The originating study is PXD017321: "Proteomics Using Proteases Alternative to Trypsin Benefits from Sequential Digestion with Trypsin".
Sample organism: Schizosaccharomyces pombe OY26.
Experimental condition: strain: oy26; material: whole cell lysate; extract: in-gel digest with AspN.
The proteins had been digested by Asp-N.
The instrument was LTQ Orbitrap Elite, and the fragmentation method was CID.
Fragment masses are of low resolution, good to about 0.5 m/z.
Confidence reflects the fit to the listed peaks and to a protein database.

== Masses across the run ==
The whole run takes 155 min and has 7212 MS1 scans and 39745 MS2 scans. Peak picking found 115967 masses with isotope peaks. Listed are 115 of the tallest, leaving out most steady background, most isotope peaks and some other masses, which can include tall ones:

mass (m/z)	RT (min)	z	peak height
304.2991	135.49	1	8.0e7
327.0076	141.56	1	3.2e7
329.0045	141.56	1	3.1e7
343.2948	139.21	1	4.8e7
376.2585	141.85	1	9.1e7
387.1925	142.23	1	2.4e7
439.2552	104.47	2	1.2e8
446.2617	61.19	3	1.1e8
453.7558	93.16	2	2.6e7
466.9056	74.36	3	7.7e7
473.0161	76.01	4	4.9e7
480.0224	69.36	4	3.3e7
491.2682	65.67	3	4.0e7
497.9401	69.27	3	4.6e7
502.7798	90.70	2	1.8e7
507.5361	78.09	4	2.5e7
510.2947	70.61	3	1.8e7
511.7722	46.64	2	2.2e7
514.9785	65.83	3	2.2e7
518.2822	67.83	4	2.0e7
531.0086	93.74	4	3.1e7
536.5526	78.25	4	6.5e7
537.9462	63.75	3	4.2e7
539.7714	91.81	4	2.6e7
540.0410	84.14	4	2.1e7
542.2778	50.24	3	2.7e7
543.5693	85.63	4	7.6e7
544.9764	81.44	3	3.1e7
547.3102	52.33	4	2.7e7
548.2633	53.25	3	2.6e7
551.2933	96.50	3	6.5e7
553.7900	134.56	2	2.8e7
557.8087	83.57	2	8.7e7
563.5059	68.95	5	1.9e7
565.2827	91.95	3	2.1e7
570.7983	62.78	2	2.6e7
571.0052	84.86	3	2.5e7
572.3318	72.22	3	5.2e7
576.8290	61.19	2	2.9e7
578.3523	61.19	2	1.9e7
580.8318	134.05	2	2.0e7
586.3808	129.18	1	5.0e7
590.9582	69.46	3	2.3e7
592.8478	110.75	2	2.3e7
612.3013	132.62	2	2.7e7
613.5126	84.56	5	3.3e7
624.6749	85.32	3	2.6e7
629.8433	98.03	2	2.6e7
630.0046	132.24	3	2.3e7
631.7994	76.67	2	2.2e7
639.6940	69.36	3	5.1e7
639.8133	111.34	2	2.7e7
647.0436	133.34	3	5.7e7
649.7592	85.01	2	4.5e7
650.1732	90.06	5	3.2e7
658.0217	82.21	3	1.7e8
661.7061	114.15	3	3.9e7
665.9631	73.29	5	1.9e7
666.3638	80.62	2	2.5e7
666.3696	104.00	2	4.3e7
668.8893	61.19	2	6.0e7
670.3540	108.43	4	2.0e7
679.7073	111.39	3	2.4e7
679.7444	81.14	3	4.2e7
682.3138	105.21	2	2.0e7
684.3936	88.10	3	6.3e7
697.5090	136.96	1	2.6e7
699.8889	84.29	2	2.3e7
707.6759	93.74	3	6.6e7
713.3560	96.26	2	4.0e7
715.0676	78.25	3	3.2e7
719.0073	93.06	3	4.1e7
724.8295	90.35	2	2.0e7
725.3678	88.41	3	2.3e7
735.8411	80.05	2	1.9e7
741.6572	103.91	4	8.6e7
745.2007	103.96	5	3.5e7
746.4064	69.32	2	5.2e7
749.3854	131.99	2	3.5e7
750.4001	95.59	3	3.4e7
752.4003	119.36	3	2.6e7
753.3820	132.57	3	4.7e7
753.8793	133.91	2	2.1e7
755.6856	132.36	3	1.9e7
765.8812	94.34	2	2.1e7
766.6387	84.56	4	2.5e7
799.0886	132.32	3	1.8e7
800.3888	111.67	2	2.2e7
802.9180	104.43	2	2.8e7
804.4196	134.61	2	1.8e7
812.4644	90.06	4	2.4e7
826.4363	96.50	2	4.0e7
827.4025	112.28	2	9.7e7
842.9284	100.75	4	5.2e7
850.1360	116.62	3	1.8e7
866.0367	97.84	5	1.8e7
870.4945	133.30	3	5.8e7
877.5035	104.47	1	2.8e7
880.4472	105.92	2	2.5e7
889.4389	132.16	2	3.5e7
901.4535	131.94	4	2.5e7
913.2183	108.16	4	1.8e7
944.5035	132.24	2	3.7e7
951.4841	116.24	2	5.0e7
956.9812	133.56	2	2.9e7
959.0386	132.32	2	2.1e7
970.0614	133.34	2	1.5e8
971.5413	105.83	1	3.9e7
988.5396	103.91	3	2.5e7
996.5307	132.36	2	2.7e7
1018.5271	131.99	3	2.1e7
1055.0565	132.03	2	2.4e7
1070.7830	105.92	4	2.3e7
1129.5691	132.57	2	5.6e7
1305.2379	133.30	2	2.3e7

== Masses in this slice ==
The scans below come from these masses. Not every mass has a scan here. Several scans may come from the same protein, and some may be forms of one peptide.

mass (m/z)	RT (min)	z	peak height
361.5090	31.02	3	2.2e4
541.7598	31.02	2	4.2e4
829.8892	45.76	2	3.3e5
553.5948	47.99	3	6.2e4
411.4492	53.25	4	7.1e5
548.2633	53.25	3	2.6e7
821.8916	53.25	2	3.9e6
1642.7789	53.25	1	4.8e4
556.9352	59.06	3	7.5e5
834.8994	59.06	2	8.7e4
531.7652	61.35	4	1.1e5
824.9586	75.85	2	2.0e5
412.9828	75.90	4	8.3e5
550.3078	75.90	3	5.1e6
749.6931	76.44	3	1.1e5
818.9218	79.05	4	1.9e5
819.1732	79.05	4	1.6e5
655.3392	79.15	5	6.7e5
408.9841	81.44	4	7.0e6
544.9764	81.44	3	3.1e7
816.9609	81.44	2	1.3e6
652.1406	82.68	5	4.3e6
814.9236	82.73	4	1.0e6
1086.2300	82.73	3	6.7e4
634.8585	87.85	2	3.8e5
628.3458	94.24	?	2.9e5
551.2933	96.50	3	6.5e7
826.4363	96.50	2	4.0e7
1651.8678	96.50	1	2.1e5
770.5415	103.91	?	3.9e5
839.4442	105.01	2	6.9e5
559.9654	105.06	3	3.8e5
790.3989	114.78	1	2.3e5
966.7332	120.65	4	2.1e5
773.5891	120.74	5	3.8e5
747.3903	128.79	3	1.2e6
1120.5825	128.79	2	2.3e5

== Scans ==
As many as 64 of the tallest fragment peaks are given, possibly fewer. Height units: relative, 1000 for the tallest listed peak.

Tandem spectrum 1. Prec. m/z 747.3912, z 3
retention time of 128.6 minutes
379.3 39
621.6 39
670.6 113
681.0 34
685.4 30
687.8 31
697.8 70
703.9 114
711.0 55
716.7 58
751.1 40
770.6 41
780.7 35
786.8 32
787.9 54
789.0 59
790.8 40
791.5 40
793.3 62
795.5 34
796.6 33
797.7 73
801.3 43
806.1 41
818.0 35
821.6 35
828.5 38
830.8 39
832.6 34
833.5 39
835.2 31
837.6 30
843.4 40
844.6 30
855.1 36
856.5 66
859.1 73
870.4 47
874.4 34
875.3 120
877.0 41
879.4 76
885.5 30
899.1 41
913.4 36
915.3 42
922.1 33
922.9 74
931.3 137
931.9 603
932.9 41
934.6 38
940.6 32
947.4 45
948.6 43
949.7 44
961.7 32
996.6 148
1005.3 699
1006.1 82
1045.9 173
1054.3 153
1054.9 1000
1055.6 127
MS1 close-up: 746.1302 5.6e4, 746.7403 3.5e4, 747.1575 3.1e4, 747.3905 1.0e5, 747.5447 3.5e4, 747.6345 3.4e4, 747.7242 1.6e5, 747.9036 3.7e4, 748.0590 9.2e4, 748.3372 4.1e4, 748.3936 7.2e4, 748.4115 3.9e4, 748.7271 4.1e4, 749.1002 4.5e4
Identified fragments: y3 = 379.3, b19+++ = 670.6, b8 = 791.5, b17++ = 875.3, b18++ = 931.9, b19++ = 1005.3, b20++ = 1054.9
Best match: DASAVEAFRKSLTSLGDIFVN (confidence 90%)

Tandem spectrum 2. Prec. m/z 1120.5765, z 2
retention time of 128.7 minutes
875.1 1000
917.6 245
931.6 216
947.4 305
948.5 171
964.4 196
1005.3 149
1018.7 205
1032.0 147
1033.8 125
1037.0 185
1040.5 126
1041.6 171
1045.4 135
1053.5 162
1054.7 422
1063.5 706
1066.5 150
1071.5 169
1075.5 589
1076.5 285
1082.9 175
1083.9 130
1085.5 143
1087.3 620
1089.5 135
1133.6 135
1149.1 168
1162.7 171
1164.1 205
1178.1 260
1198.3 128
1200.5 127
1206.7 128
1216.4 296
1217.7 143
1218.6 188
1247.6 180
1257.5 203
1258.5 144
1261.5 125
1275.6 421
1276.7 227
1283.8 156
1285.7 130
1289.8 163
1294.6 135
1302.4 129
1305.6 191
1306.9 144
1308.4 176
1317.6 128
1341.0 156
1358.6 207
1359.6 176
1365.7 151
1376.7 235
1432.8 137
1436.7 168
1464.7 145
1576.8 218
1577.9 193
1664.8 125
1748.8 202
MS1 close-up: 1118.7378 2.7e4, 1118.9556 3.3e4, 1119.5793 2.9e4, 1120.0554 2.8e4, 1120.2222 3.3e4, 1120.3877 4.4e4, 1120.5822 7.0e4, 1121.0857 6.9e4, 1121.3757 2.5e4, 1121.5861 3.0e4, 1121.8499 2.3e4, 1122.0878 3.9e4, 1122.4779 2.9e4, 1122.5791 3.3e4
Identified fragments: b17++ = 875.1, b9 = 947.4, b9 isotope = 948.5, b20++ = 1054.7, y20++ = 1063.5, b10 = 1075.5, b10 isotope = 1076.5, b12-H2O = 1257.5, b12-H2O isotope = 1258.5, b12 = 1275.6, b13-H2O = 1358.6, b13 = 1376.7, b15 = 1576.8, b15 isotope = 1577.9, b17 = 1748.8
Best match: DASAVEAFRKSLTSLGDIFVN (confidence 99%)

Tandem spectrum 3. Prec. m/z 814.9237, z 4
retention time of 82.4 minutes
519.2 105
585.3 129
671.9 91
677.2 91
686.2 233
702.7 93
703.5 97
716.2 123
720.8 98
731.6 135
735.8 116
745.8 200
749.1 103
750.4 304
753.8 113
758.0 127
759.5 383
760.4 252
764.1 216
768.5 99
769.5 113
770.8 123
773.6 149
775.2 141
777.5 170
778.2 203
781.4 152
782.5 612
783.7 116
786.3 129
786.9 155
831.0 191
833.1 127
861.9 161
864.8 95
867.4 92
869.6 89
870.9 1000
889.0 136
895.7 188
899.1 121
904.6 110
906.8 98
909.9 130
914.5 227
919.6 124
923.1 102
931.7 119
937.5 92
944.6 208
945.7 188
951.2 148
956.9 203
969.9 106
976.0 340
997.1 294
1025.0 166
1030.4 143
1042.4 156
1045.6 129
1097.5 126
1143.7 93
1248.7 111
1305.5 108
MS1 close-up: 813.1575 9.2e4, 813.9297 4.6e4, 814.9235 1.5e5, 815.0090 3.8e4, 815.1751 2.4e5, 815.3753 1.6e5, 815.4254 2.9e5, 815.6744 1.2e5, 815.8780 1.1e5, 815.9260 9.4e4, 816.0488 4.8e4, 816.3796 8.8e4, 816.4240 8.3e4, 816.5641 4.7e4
Identified fragments: y13++ = 759.5, b17++ or b25+++ = 870.9, y17++ = 944.6, b19++ = 976.0, b24++ = 1248.7, b25++ = 1305.5
Best match: DAFGTAHRAHSSMVGVDLPRVSGFLMKKEL (confidence 90%)

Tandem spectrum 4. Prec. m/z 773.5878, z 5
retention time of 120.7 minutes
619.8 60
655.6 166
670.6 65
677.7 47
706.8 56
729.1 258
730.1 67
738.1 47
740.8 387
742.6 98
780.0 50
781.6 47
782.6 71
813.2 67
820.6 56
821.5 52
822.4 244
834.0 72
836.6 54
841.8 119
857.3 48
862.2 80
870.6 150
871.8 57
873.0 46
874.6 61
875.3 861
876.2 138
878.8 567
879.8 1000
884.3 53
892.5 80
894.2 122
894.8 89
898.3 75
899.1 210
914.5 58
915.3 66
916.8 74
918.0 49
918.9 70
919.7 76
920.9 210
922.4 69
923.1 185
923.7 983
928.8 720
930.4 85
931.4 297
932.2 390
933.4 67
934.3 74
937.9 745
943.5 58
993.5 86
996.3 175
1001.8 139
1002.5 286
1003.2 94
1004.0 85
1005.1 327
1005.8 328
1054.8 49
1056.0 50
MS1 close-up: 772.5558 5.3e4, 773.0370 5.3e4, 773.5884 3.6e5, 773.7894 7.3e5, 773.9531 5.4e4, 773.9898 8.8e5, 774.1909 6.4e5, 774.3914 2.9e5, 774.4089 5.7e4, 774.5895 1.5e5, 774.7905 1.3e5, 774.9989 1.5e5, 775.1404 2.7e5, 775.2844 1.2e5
Compared with scan 1, this peptide measures about 1623.75 Da heavier. The peaks in common include scan 1's b17++, b18++ and b19++.
Identified fragments: y14++ = 729.1, b17++ = 875.3, y18++ or b27+++ = 928.8, b18++ = 931.4, y9 = 943.5, y19++ = 1001.8, b19++ = 1005.1
Best match: DASAVEAFRKSLTSLGDIFVNDAFGTAHRAHSSMVGV (confidence 90%)

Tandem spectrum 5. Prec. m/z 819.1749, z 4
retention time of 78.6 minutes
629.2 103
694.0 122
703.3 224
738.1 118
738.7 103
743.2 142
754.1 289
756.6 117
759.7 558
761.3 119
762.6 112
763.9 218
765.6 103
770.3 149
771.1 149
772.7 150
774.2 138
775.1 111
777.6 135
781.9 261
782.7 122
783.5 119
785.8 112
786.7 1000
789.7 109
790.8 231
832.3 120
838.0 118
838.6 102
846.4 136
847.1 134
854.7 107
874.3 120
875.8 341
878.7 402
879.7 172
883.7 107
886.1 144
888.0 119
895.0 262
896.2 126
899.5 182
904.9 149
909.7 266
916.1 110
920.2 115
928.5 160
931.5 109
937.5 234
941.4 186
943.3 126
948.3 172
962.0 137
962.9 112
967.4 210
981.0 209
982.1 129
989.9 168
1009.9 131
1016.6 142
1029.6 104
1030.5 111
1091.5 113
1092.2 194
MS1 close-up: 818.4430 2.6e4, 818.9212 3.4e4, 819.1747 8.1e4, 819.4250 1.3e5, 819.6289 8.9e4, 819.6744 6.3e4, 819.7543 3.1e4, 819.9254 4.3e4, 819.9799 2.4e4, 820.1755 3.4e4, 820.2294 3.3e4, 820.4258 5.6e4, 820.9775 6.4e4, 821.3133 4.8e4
Identified fragments: y13++ = 759.7, y6 = 761.3, b25+++ = 875.8, b17++ = 878.7, y16++ = 895.0
Best match: DAFGTAHRAHSSM[Oxidation]VGVDLPRVSGFLMKKEL picked at isotope +1 (confidence 80%)

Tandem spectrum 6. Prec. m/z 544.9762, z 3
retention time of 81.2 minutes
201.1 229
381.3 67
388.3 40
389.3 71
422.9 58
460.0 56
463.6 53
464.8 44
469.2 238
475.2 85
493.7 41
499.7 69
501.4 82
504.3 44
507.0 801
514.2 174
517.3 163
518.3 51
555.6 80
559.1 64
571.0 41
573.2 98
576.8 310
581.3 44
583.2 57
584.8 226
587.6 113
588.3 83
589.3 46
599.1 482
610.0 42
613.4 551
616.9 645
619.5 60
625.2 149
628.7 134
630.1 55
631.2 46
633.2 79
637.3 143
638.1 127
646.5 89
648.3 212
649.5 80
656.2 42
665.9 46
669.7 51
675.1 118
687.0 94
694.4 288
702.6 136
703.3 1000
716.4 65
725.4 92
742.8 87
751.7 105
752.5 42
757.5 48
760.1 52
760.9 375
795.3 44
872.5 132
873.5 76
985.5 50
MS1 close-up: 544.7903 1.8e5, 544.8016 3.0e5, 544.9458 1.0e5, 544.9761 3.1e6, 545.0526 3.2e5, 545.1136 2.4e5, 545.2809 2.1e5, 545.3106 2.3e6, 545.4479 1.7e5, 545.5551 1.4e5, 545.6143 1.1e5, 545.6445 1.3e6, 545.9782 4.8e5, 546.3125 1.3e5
Identified fragments: a2 = 201.1, y6++ = 381.3, y3 = 389.3, y12+++ = 469.2, y13+++ = 507.0, y4 = 517.3, y4 isotope = 518.3, y10++ = 576.8, b5 = 581.3, y5 = 648.3, y5 isotope = 649.5, b12++ = 687.0, y12++ = 703.3, b7 = 725.4, b13++ = 751.7, b8 = 872.5, b8 isotope = 873.5, b9 = 985.5
Best match: DLPRVSGFLMKKEL (confidence 99%)

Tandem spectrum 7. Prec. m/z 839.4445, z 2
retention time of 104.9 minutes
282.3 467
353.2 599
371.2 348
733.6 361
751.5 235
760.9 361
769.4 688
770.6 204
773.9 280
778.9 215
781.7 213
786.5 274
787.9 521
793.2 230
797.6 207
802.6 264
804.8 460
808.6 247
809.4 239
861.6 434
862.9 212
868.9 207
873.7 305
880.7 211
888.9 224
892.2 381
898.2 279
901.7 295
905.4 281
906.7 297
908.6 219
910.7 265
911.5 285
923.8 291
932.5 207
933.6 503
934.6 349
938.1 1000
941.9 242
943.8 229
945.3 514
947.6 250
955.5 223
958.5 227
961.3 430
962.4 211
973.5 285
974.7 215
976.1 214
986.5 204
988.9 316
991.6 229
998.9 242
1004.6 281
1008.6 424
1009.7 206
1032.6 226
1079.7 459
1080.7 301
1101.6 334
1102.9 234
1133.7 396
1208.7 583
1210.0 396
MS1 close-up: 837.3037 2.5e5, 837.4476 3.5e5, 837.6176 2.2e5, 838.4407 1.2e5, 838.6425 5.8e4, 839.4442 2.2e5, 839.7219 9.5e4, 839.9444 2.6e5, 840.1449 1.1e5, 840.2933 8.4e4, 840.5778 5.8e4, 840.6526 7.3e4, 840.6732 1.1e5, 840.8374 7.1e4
Identified fragments: b4-H2O = 353.2, b4 = 371.2, y14++ = 733.6, y8 = 861.6, b9-H2O = 955.5, b9 = 973.5, b9 isotope = 974.7, y9-NH3 = 991.6, y9 = 1008.6, y9 isotope = 1009.7, y10 = 1079.7, y10 isotope = 1080.7, b10 = 1101.6, y11 = 1208.7
Best match: [Delta:H(2)C(2)]-DASAVEAFRKSLTSLG (confidence 85%)

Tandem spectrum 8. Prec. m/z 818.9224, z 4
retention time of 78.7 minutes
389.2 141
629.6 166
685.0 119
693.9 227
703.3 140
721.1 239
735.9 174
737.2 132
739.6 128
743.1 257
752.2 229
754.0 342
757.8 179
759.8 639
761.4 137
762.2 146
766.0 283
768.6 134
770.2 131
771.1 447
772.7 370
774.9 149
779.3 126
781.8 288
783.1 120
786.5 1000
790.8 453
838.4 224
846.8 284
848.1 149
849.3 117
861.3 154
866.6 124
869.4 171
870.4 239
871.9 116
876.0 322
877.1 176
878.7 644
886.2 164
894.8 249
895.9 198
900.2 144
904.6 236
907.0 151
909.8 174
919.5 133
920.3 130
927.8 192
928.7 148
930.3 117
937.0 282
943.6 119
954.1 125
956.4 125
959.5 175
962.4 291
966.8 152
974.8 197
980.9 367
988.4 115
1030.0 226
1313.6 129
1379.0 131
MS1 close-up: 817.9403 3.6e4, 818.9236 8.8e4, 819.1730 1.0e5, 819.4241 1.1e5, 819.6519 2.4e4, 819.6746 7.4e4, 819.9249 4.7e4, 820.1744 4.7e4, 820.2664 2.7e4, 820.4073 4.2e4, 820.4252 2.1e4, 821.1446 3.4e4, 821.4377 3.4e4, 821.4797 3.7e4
Identified fragments: y3 = 389.2, y20+++ = 737.2, b14++ = 743.1, y13++ = 759.8, y6 = 761.4, b15++ = 771.1, b8-H2O or b24+++ = 838.4, y15++ = 866.6, b25+++ = 876.0, b17++ = 878.7, b27+++ = 962.4, y27+++ = 980.9, b25++ = 1313.6, b26++ = 1379.0
Best match: DAFGTAHRAHSSM[Oxidation]VGVDLPRVSGFLMKKEL (confidence 98%)

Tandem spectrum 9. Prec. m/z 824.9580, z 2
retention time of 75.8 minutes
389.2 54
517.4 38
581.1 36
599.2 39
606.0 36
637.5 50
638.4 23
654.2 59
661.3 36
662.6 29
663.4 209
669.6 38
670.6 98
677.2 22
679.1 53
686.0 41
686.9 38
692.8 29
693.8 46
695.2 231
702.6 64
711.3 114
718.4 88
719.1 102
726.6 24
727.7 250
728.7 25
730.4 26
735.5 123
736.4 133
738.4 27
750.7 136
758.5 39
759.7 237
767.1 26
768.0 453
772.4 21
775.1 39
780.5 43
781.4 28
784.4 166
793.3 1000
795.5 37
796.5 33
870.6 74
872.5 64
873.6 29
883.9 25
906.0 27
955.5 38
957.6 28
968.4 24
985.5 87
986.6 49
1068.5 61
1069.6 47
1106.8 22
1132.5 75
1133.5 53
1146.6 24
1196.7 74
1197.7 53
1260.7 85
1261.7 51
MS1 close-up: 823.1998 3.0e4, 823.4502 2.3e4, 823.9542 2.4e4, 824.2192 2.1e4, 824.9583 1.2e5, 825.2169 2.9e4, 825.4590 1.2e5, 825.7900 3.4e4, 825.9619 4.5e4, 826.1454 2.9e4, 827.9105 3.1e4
Against scan 6, the neutral mass is about 15.99 Da heavier. Recurring here: scan 6's b8, b9, y3 and y4. Shifted by that mass, divided by the ion's charge: that scan's b13++ to 759.7, y12++ to 711.3.
Identified fragments: y3 = 389.2, y4 = 517.4, y12++ = 711.3, b13++ = 759.7, b8 = 872.5, b8 isotope = 873.6, a9 = 957.6, b9 = 985.5, b9 isotope = 986.6, y9 = 1068.5, y9 isotope = 1069.6, b10 = 1132.5, b10 isotope = 1133.5, b11 = 1260.7, b11 isotope = 1261.7
Best match: DLPRVSGFLM[Oxidation]KKEL (confidence 99%)

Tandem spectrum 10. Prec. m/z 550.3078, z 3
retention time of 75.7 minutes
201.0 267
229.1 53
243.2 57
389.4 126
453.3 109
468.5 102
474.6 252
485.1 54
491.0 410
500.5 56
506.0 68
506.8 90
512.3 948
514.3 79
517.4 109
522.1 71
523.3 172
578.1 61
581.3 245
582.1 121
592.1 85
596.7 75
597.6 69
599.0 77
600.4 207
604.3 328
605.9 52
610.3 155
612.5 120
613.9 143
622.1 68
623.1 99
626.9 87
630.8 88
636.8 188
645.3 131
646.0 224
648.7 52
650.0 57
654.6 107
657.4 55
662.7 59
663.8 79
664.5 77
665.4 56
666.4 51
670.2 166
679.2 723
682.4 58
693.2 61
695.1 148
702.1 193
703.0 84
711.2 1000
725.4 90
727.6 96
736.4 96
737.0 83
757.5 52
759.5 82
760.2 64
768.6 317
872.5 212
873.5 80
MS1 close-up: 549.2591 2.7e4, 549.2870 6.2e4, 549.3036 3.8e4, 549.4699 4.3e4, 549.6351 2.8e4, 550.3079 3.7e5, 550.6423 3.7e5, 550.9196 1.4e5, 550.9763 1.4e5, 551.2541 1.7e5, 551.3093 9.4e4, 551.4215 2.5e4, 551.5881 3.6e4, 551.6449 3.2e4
The same neutral mass as scan 9, in a different charge state and at about the same time. Shared peaks include that scan's b8, y4 and y12++.
Identified fragments: a2 = 201.0, b2 = 229.1, y2-H2O = 243.2, y3 or y6++ = 389.4, y12+++ = 474.6, y8++ = 491.0, y13+++ = 512.3, y4 = 517.4, b5 = 581.3, b5 isotope = 582.1, b11++ = 630.8, y5 = 664.5, b12++ = 695.1, y12++ = 711.2, b7 = 725.4, b13++ or y6-H2O = 759.5, b8 = 872.5, b8 isotope = 873.5
Best match: DLPRVSGFLM[Oxidation]KKEL (confidence 99%)

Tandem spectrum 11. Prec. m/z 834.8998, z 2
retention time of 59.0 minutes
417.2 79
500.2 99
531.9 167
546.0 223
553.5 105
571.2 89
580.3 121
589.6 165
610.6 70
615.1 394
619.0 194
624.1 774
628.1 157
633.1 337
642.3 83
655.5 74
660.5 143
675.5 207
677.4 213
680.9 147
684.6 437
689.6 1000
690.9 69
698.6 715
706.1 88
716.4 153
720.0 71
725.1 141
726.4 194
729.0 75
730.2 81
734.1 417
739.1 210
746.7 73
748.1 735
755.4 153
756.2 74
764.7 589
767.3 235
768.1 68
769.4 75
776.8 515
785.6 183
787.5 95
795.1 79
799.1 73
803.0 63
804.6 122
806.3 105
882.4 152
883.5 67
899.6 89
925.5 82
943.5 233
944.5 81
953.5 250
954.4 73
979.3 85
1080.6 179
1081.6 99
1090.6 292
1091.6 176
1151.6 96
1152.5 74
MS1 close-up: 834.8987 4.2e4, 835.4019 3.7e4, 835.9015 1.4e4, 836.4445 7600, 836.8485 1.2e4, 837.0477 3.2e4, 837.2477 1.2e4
Identified fragments: b4 = 417.2, b5-H2O = 500.2, b10++ = 546.0, b6-H2O = 571.2, b12++ = 633.1, y13++ = 655.5, b13++ = 698.6, y7 = 716.4, y14-H2O++ = 720.0, b7 = 726.4, y14++ = 729.0, b14++ = 748.1, y15++ = 764.7, y8-H2O = 769.4, y8 = 787.5, b8 = 882.4, b8 isotope = 883.5, y9-H2O or a9 = 925.5, y9 = 943.5, y9 isotope = 944.5, b9 = 953.5, b9 isotope = 954.4, y10 = 1080.6, y10 isotope = 1081.6, b10 = 1090.6, b10 isotope = 1091.6, y11 = 1151.6, y11 isotope = 1152.5
Best match: [Delta:H(2)C(2)]-DAFGTAHRAHSSMVGV (confidence 85%)

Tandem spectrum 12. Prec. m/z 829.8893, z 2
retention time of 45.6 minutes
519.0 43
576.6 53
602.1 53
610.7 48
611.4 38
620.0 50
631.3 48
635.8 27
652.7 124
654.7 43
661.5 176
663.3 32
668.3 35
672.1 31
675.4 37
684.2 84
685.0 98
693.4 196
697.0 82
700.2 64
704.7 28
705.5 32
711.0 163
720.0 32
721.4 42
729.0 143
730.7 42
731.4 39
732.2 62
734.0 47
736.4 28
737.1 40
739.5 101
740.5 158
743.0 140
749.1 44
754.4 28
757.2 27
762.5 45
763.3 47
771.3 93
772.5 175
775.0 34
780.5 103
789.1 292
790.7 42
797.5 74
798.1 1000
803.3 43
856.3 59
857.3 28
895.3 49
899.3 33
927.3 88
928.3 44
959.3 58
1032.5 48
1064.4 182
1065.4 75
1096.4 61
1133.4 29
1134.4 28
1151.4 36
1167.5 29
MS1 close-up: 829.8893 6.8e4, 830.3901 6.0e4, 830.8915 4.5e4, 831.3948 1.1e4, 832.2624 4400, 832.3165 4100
Identified fragments: a7 = 672.1, b13++ = 693.4, b7 = 700.2, y7 = 732.2, b14++ = 743.0, b15++ = 771.3, y15++ = 772.5, y8 = 803.3, b8 = 856.3, b8 isotope = 857.3, a9 = 899.3, b9 = 927.3, b9 isotope = 928.3, y9 = 959.3, b10 = 1064.4, b10 isotope = 1065.4, y10 = 1096.4, b11-H2O = 1133.4, b11 = 1151.4, y11 = 1167.5
Best match: DAFGTAHRAHSSM[Oxidation]VGV (confidence 99%)

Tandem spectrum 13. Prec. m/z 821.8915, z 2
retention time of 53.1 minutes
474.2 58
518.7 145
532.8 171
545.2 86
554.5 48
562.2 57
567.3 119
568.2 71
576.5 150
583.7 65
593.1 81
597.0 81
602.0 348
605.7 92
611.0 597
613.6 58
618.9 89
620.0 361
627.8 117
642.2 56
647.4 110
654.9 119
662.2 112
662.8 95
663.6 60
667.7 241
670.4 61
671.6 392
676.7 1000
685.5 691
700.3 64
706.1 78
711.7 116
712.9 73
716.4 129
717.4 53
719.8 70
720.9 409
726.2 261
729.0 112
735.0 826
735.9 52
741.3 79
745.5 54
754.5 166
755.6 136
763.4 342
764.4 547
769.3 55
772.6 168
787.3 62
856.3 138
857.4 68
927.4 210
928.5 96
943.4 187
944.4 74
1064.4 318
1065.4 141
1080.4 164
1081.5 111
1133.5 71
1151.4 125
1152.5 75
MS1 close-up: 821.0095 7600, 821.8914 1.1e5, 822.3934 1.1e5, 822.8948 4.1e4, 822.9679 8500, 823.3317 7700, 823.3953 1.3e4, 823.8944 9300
Relative to scan 12, the neutral mass is about 16.00 Da lighter. Shared peaks include scan 12's b7, b8, b9 and b10. Moved by the same mass, divided by the ion's charge: that scan's b13++ to 685.5, b14++ to 735.0, b15++ to 763.4, y7 to 716.4, y8 to 787.3.
Identified fragments: b10++ = 532.8, b6-H2O = 545.2, y6-NH3 = 562.2, y11++ or b11++ = 576.5, b12++ = 620.0, b13++ = 685.5, b7 = 700.3, y7 = 716.4, y7 isotope = 717.4, y14++ = 729.0, b14++ = 735.0, b15++ = 763.4, y15++ = 764.4, y8-H2O = 769.3, y8 = 787.3, b8 = 856.3, b8 isotope = 857.4, b9 = 927.4, b9 isotope = 928.5, y9 = 943.4, y9 isotope = 944.4, b10 = 1064.4, b10 isotope = 1065.4, y10 = 1080.4, y10 isotope = 1081.5, y11 or b11 = 1151.4
Best match: DAFGTAHRAHSSMVGV (confidence 99%)

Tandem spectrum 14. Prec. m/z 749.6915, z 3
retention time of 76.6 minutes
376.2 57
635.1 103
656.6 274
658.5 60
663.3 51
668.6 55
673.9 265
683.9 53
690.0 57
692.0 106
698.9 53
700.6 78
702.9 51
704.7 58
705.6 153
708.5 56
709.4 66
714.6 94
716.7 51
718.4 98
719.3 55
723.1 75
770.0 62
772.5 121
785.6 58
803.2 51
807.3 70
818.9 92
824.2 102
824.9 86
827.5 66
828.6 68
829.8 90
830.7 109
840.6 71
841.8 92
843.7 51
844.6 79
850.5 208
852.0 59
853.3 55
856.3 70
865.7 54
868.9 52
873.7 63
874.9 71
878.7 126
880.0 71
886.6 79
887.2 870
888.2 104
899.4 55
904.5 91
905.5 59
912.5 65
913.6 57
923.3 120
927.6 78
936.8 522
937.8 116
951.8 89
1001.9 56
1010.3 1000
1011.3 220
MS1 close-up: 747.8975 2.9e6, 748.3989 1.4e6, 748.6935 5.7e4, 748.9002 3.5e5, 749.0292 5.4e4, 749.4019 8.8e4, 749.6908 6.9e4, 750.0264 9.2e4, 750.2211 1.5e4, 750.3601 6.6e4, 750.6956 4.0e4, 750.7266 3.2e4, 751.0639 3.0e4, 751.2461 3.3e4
Identified fragments: b3 = 376.2, y12++ = 635.1, y13++ = 663.3, y19+++ = 673.9, b19+++ = 692.0, y15++ = 772.5, y8 = 803.2, y16++ = 829.8, y17++ = 887.2, y18++ = 936.8, y19++ = 1010.3
Best match: DIFVNDAFGTAHRAHSSM[Oxidation]VGV (confidence 90%)

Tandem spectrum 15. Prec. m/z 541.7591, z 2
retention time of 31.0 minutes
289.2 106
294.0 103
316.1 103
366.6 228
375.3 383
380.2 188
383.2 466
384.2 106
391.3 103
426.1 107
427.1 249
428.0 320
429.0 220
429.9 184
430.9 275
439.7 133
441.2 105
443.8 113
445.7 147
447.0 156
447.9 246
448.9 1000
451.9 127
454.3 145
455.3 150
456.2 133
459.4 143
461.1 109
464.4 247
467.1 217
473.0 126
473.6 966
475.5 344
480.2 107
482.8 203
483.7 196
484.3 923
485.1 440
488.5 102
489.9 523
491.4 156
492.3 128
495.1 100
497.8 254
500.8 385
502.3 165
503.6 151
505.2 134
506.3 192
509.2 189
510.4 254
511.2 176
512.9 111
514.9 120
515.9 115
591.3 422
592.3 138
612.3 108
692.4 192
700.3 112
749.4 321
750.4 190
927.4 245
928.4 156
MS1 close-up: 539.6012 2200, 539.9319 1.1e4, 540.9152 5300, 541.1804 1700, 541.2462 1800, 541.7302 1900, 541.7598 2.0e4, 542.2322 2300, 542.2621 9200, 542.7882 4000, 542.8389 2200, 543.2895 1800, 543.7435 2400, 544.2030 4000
Compared with scan 13, the neutral mass is about 560.26 Da lighter. Recurring here: scan 13's b7 and b9. Shifted by that mass, divided by the ion's charge: scan 13's y9 to 383.2 (y3 here), y14++ to 448.9 (y8++ here), y15++ to 484.3 (y9++ here).
Identified fragments: b3-H2O = 316.1, y7++ = 375.3, y3 = 383.2, y3 isotope = 384.2, b4 = 391.3, y8++ = 448.9, y9++ = 484.3, y4-H2O = 502.3, y5 = 591.3, y5 isotope = 592.3, y6 = 692.4, b7 = 700.3, y7 = 749.4, y7 isotope = 750.4, b9 = 927.4, b9 isotope = 928.4
Best match: DAFGTAHRAH (confidence 99%)

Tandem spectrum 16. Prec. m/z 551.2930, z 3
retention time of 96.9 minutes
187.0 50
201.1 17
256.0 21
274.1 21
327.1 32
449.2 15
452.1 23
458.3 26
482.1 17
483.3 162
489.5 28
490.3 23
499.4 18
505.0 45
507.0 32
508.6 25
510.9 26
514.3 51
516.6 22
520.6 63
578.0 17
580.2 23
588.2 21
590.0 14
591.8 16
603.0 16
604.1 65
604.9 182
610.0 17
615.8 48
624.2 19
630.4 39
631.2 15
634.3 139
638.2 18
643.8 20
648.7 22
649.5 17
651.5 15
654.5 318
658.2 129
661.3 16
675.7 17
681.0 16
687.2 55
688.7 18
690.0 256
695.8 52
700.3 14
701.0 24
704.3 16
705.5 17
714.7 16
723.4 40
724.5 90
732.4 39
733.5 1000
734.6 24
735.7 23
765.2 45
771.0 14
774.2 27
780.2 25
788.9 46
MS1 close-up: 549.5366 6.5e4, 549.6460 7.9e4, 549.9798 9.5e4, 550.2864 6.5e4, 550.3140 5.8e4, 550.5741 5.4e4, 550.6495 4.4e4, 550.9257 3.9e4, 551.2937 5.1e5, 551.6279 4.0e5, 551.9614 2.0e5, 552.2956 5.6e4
Identified fragments: b2 = 187.0, b3 = 274.1, y9++ = 505.0, y11++ = 604.9, y12++ = 654.5, y13++ = 690.0, y14-H2O++ = 724.5, b14++ = 732.4, y14++ = 733.5, b15++ = 788.9
Best match: DASAVEAFRKSLTSLG (confidence 99%)

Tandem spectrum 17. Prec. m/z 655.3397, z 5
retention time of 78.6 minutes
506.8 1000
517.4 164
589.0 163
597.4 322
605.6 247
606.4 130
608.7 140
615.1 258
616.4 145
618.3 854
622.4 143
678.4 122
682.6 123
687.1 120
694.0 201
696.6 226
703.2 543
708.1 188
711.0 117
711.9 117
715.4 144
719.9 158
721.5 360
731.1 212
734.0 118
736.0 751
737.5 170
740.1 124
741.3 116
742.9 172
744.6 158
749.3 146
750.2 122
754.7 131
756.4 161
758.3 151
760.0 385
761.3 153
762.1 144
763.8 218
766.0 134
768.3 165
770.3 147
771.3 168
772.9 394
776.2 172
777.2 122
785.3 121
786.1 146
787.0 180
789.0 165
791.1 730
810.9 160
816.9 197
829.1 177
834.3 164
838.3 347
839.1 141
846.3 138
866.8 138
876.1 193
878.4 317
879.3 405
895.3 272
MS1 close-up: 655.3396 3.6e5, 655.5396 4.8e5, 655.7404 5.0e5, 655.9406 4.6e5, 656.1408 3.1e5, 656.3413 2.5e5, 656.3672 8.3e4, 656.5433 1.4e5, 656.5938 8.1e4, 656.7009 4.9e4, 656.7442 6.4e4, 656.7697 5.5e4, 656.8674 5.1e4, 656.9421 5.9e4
Same neutral mass as scan 8, in a different charge state and at about the same time. Recurring here: that scan's b17++, y6 and y15++.
Identified fragments: y4 = 517.4, y16+++ = 597.4, y6 = 761.3, b24+++ or b8-H2O = 838.3, y15++ = 866.8, b17++ = 878.4, y16++ = 895.3
Best match: DAFGTAHRAHSSM[Oxidation]VGVDLPRVSGFLMKKEL (confidence 90%)

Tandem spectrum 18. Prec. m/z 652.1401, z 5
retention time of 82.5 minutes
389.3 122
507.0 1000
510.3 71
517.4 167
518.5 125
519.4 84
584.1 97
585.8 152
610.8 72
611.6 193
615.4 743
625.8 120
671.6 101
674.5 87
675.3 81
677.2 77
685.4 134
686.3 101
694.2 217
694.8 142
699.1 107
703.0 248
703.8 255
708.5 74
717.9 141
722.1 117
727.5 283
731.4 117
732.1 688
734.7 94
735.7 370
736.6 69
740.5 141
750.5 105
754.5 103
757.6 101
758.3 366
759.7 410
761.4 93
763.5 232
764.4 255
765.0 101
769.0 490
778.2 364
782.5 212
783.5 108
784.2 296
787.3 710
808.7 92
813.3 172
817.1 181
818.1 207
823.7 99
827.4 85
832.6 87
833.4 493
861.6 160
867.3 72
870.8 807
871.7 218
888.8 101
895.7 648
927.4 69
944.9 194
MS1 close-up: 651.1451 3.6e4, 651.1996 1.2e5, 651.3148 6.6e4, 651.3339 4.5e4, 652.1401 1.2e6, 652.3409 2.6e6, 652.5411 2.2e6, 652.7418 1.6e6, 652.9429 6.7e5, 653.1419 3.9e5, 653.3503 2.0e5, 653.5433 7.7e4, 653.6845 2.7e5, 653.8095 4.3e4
Compared with scan 8, this peptide measures about 16.00 Da lighter. The peaks in common include that scan's y3, y6 and y13++. Moved by the same mass, divided by the ion's charge: scan 8's b15++ to 763.5, y20+++ to 732.1.
Identified fragments: y3 = 389.3, y4 = 517.4, b13++ = 685.4, y20+++ = 732.1, y13++ = 759.7, y6 = 761.4, b15++ = 763.5, b17++ or b25+++ = 870.8, b9 = 927.4
Best match: DAFGTAHRAHSSMVGVDLPRVSGFLMKKEL (confidence 90%)

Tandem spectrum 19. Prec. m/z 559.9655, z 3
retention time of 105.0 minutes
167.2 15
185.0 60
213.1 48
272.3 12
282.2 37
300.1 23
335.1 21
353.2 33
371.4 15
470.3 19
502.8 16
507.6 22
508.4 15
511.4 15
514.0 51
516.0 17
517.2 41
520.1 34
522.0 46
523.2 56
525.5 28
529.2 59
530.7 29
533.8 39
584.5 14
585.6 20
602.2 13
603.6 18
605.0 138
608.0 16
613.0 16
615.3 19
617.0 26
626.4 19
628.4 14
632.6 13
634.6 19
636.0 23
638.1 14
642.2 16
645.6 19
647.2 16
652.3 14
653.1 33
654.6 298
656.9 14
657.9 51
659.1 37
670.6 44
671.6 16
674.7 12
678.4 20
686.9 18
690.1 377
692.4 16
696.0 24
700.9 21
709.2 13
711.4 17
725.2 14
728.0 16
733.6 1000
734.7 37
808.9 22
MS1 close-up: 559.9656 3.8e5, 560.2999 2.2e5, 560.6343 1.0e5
Identified fragments: a2 = 185.0, b2 = 213.1, b3 = 300.1, y11++ = 605.0, y12++ = 654.6, y13++ = 690.1, y14++ = 733.6
Best match: [Delta:H(2)C(2)]-DASAVEAFRKSLTSLG (confidence 40%)

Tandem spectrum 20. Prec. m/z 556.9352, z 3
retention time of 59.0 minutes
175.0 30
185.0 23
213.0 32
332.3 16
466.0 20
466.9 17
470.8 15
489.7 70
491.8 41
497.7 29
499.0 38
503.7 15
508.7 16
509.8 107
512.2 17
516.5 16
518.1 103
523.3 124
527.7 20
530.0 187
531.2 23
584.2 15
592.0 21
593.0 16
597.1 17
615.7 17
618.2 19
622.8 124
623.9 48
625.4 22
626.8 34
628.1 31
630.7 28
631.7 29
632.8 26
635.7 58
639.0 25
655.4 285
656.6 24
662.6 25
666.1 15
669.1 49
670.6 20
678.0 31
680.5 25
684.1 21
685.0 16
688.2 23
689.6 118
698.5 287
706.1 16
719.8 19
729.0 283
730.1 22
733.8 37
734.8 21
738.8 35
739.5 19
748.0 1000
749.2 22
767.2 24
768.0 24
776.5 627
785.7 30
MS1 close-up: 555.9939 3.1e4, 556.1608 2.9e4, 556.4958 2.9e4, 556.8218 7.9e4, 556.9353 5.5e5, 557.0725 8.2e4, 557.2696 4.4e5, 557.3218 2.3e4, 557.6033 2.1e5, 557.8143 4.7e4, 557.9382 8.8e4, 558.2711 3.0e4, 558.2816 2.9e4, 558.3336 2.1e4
The same neutral mass as scan 11, in a different charge state and at about the same time. Shared peaks include that scan's b13++, b14++, y13++ and y14++.
Identified fragments: y2 = 175.0, a2 = 185.0, b2 = 213.0, y15+++ = 509.8, b5 = 518.1, y12++ = 626.8, y13++ = 655.4, b13++ = 698.5, y14++ = 729.0, b14++ = 748.0, b15++ = 776.5
Best match: [Delta:H(2)C(2)]-DAFGTAHRAHSSMVGV (confidence 85%)

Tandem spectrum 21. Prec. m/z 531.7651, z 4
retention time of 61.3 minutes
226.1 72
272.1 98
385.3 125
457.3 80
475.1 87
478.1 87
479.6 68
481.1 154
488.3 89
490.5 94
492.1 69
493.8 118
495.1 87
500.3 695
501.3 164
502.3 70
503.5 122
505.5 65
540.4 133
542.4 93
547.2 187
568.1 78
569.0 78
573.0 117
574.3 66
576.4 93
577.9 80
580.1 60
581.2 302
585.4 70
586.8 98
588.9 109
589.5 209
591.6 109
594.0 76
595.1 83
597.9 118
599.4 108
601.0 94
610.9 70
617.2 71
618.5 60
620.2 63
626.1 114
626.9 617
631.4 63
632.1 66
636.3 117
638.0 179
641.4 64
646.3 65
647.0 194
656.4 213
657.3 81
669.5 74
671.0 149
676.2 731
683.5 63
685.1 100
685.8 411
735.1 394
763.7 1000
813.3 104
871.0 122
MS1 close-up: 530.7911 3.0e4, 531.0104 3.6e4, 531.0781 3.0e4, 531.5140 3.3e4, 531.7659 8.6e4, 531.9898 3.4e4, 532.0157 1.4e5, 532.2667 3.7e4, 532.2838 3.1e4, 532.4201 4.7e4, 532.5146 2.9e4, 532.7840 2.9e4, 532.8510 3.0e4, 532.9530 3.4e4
Relative to scan 13, this peptide measures about 481.26 Da heavier. The peaks in common include that scan's b13++, b14++ and b15++.
Identified fragments: y2 = 272.1, y3 = 385.3, b14+++ = 490.5, b5 = 492.1, y4 = 500.3, y4 isotope = 501.3, b11++ = 576.4, y17+++ = 597.9, y5 or y11++ = 599.4, y6 = 656.4, y6 isotope = 657.3, b13-H2O++ = 676.2, b13++ = 685.8, b14++ = 735.1, b15++ = 763.7, b16++ = 813.3
Best match: DAFGTAHRAHSSMVGVDLPR (confidence 99%)

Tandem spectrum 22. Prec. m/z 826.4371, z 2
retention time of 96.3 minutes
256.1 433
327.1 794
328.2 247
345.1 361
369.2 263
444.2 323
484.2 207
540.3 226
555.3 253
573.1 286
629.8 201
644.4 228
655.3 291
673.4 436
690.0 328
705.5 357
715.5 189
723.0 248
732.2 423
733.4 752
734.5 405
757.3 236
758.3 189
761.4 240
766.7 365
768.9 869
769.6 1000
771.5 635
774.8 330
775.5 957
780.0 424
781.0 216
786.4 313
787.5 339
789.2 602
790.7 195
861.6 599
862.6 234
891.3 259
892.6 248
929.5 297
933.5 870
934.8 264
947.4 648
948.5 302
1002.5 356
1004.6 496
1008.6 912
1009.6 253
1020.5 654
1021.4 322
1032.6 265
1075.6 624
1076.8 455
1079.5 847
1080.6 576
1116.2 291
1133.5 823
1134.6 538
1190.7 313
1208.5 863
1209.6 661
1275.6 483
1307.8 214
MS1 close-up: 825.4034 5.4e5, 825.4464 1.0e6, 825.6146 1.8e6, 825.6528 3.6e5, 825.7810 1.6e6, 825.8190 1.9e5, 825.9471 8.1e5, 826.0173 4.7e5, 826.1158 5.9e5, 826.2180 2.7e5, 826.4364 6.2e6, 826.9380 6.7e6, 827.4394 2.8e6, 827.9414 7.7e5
Relative to scan 7, this peptide measures about 26.01 Da lighter. The peaks in common include scan 7's y8, y9, y10, y11 and y14++. Shifted by that mass: that scan's b4 to 345.1, b9 to 947.4, b10 to 1075.6.
Identified fragments: b3-H2O = 256.1, b4-H2O = 327.1, b4 = 345.1, b5 = 444.2, y10++ = 540.3, b6-H2O = 555.3, b6 = 573.1, b7 = 644.4, y13++ = 690.0, y7 = 705.5, y14++ = 733.4, y15++ = 768.9, y8 = 861.6, y8 isotope = 862.6, b9-H2O = 929.5, b9 = 947.4, b9 isotope = 948.5, y9 = 1008.6, y9 isotope = 1009.6, b10 = 1075.6, y10 = 1079.5, y10 isotope = 1080.6, y11 = 1208.5, y11 isotope = 1209.6, b12 = 1275.6, y12 = 1307.8
Best match: DASAVEAFRKSLTSLG (confidence 99%)

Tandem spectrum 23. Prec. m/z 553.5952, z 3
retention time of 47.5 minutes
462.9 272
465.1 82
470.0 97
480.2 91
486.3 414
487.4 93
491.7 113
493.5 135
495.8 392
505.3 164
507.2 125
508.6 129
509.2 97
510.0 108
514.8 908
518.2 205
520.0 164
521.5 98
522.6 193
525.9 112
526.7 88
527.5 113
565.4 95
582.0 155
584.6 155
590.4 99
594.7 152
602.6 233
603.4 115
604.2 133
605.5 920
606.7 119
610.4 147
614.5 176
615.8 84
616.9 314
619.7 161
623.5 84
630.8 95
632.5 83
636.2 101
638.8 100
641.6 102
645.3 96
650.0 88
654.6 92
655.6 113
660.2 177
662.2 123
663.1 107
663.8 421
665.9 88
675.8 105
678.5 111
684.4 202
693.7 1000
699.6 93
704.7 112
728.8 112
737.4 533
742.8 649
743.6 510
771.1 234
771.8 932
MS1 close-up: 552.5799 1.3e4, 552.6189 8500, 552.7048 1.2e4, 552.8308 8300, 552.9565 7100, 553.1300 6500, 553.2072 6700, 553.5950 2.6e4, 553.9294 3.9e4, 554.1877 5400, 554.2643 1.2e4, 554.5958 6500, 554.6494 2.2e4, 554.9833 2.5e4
Same neutral mass as scan 12, in a different charge state, but 2 min later. The peaks in common include that scan's b13++, b14++ and b15++.
Identified fragments: b14+++ = 495.8, b15+++ = 514.8, y13++ = 663.8, b13++ = 693.7, b14++ = 742.8, b15++ = 771.8
Best match: DAFGTAHRAHSSM[Oxidation]VGV (confidence 98%)

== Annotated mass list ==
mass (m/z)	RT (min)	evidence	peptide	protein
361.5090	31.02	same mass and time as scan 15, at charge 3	DAFGTAHRAH	pgk1
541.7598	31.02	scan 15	DAFGTAHRAH	pgk1
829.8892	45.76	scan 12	DAFGTAHRAHSSM[Oxidation]VGV	pgk1
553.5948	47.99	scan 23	DAFGTAHRAHSSM[Oxidation]VGV	pgk1
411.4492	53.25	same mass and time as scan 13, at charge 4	DAFGTAHRAHSSMVGV	pgk1
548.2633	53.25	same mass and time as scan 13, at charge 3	DAFGTAHRAHSSMVGV	pgk1
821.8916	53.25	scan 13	DAFGTAHRAHSSMVGV	pgk1
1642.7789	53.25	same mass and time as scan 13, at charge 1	DAFGTAHRAHSSMVGV	pgk1
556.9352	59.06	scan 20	[Delta:H(2)C(2)]-DAFGTAHRAHSSMVGV	pgk1
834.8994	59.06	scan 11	[Delta:H(2)C(2)]-DAFGTAHRAHSSMVGV	pgk1
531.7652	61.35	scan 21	DAFGTAHRAHSSMVGVDLPR	pgk1
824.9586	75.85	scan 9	DLPRVSGFLM[Oxidation]KKEL	pgk1
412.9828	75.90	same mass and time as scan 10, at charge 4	DLPRVSGFLM[Oxidation]KKEL	pgk1
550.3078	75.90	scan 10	DLPRVSGFLM[Oxidation]KKEL	pgk1
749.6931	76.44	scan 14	DIFVNDAFGTAHRAHSSM[Oxidation]VGV	pgk1
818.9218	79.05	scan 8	DAFGTAHRAHSSM[Oxidation]VGVDLPRVSGFLMKKEL	pgk1
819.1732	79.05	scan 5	DAFGTAHRAHSSM[Oxidation]VGVDLPRVSGFLMKKEL picked at isotope +1 (uncertain)	pgk1, if the peptide is right
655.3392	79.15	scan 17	DAFGTAHRAHSSM[Oxidation]VGVDLPRVSGFLMKKEL	pgk1
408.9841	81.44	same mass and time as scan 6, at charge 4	DLPRVSGFLMKKEL	pgk1
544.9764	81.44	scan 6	DLPRVSGFLMKKEL	pgk1
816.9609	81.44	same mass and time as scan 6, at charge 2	DLPRVSGFLMKKEL	pgk1
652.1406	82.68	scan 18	DAFGTAHRAHSSMVGVDLPRVSGFLMKKEL	pgk1
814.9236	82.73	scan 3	DAFGTAHRAHSSMVGVDLPRVSGFLMKKEL	pgk1
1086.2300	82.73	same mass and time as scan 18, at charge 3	DAFGTAHRAHSSMVGVDLPRVSGFLMKKEL	pgk1
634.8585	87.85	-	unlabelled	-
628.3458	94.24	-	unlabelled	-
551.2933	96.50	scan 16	DASAVEAFRKSLTSLG	pgk1
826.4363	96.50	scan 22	DASAVEAFRKSLTSLG	pgk1
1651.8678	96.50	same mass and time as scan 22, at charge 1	DASAVEAFRKSLTSLG	pgk1
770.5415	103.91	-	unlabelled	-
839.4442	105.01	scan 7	[Delta:H(2)C(2)]-DASAVEAFRKSLTSLG	pgk1
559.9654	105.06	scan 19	[Delta:H(2)C(2)]-DASAVEAFRKSLTSLG (only a guess)	pgk1, if the peptide is right
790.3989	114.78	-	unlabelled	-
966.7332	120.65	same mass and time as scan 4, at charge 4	DASAVEAFRKSLTSLGDIFVNDAFGTAHRAHSSMVGV	pgk1
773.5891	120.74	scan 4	DASAVEAFRKSLTSLGDIFVNDAFGTAHRAHSSMVGV	pgk1
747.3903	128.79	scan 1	DASAVEAFRKSLTSLGDIFVN	pgk1
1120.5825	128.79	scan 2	DASAVEAFRKSLTSLGDIFVN	pgk1

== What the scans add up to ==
- Scans 1, 2, 3, 4, 6, 7, 8, 9, 10, 11, 12, 13, 14, 15, 16, 17, 18, 20, 21, 22 and 23: 9 peptides of Phosphoglycerate kinase (pgk1, O60101). These scans cover residues 141-191 of its 414 residues. Scans 5 and 19 may belong here too.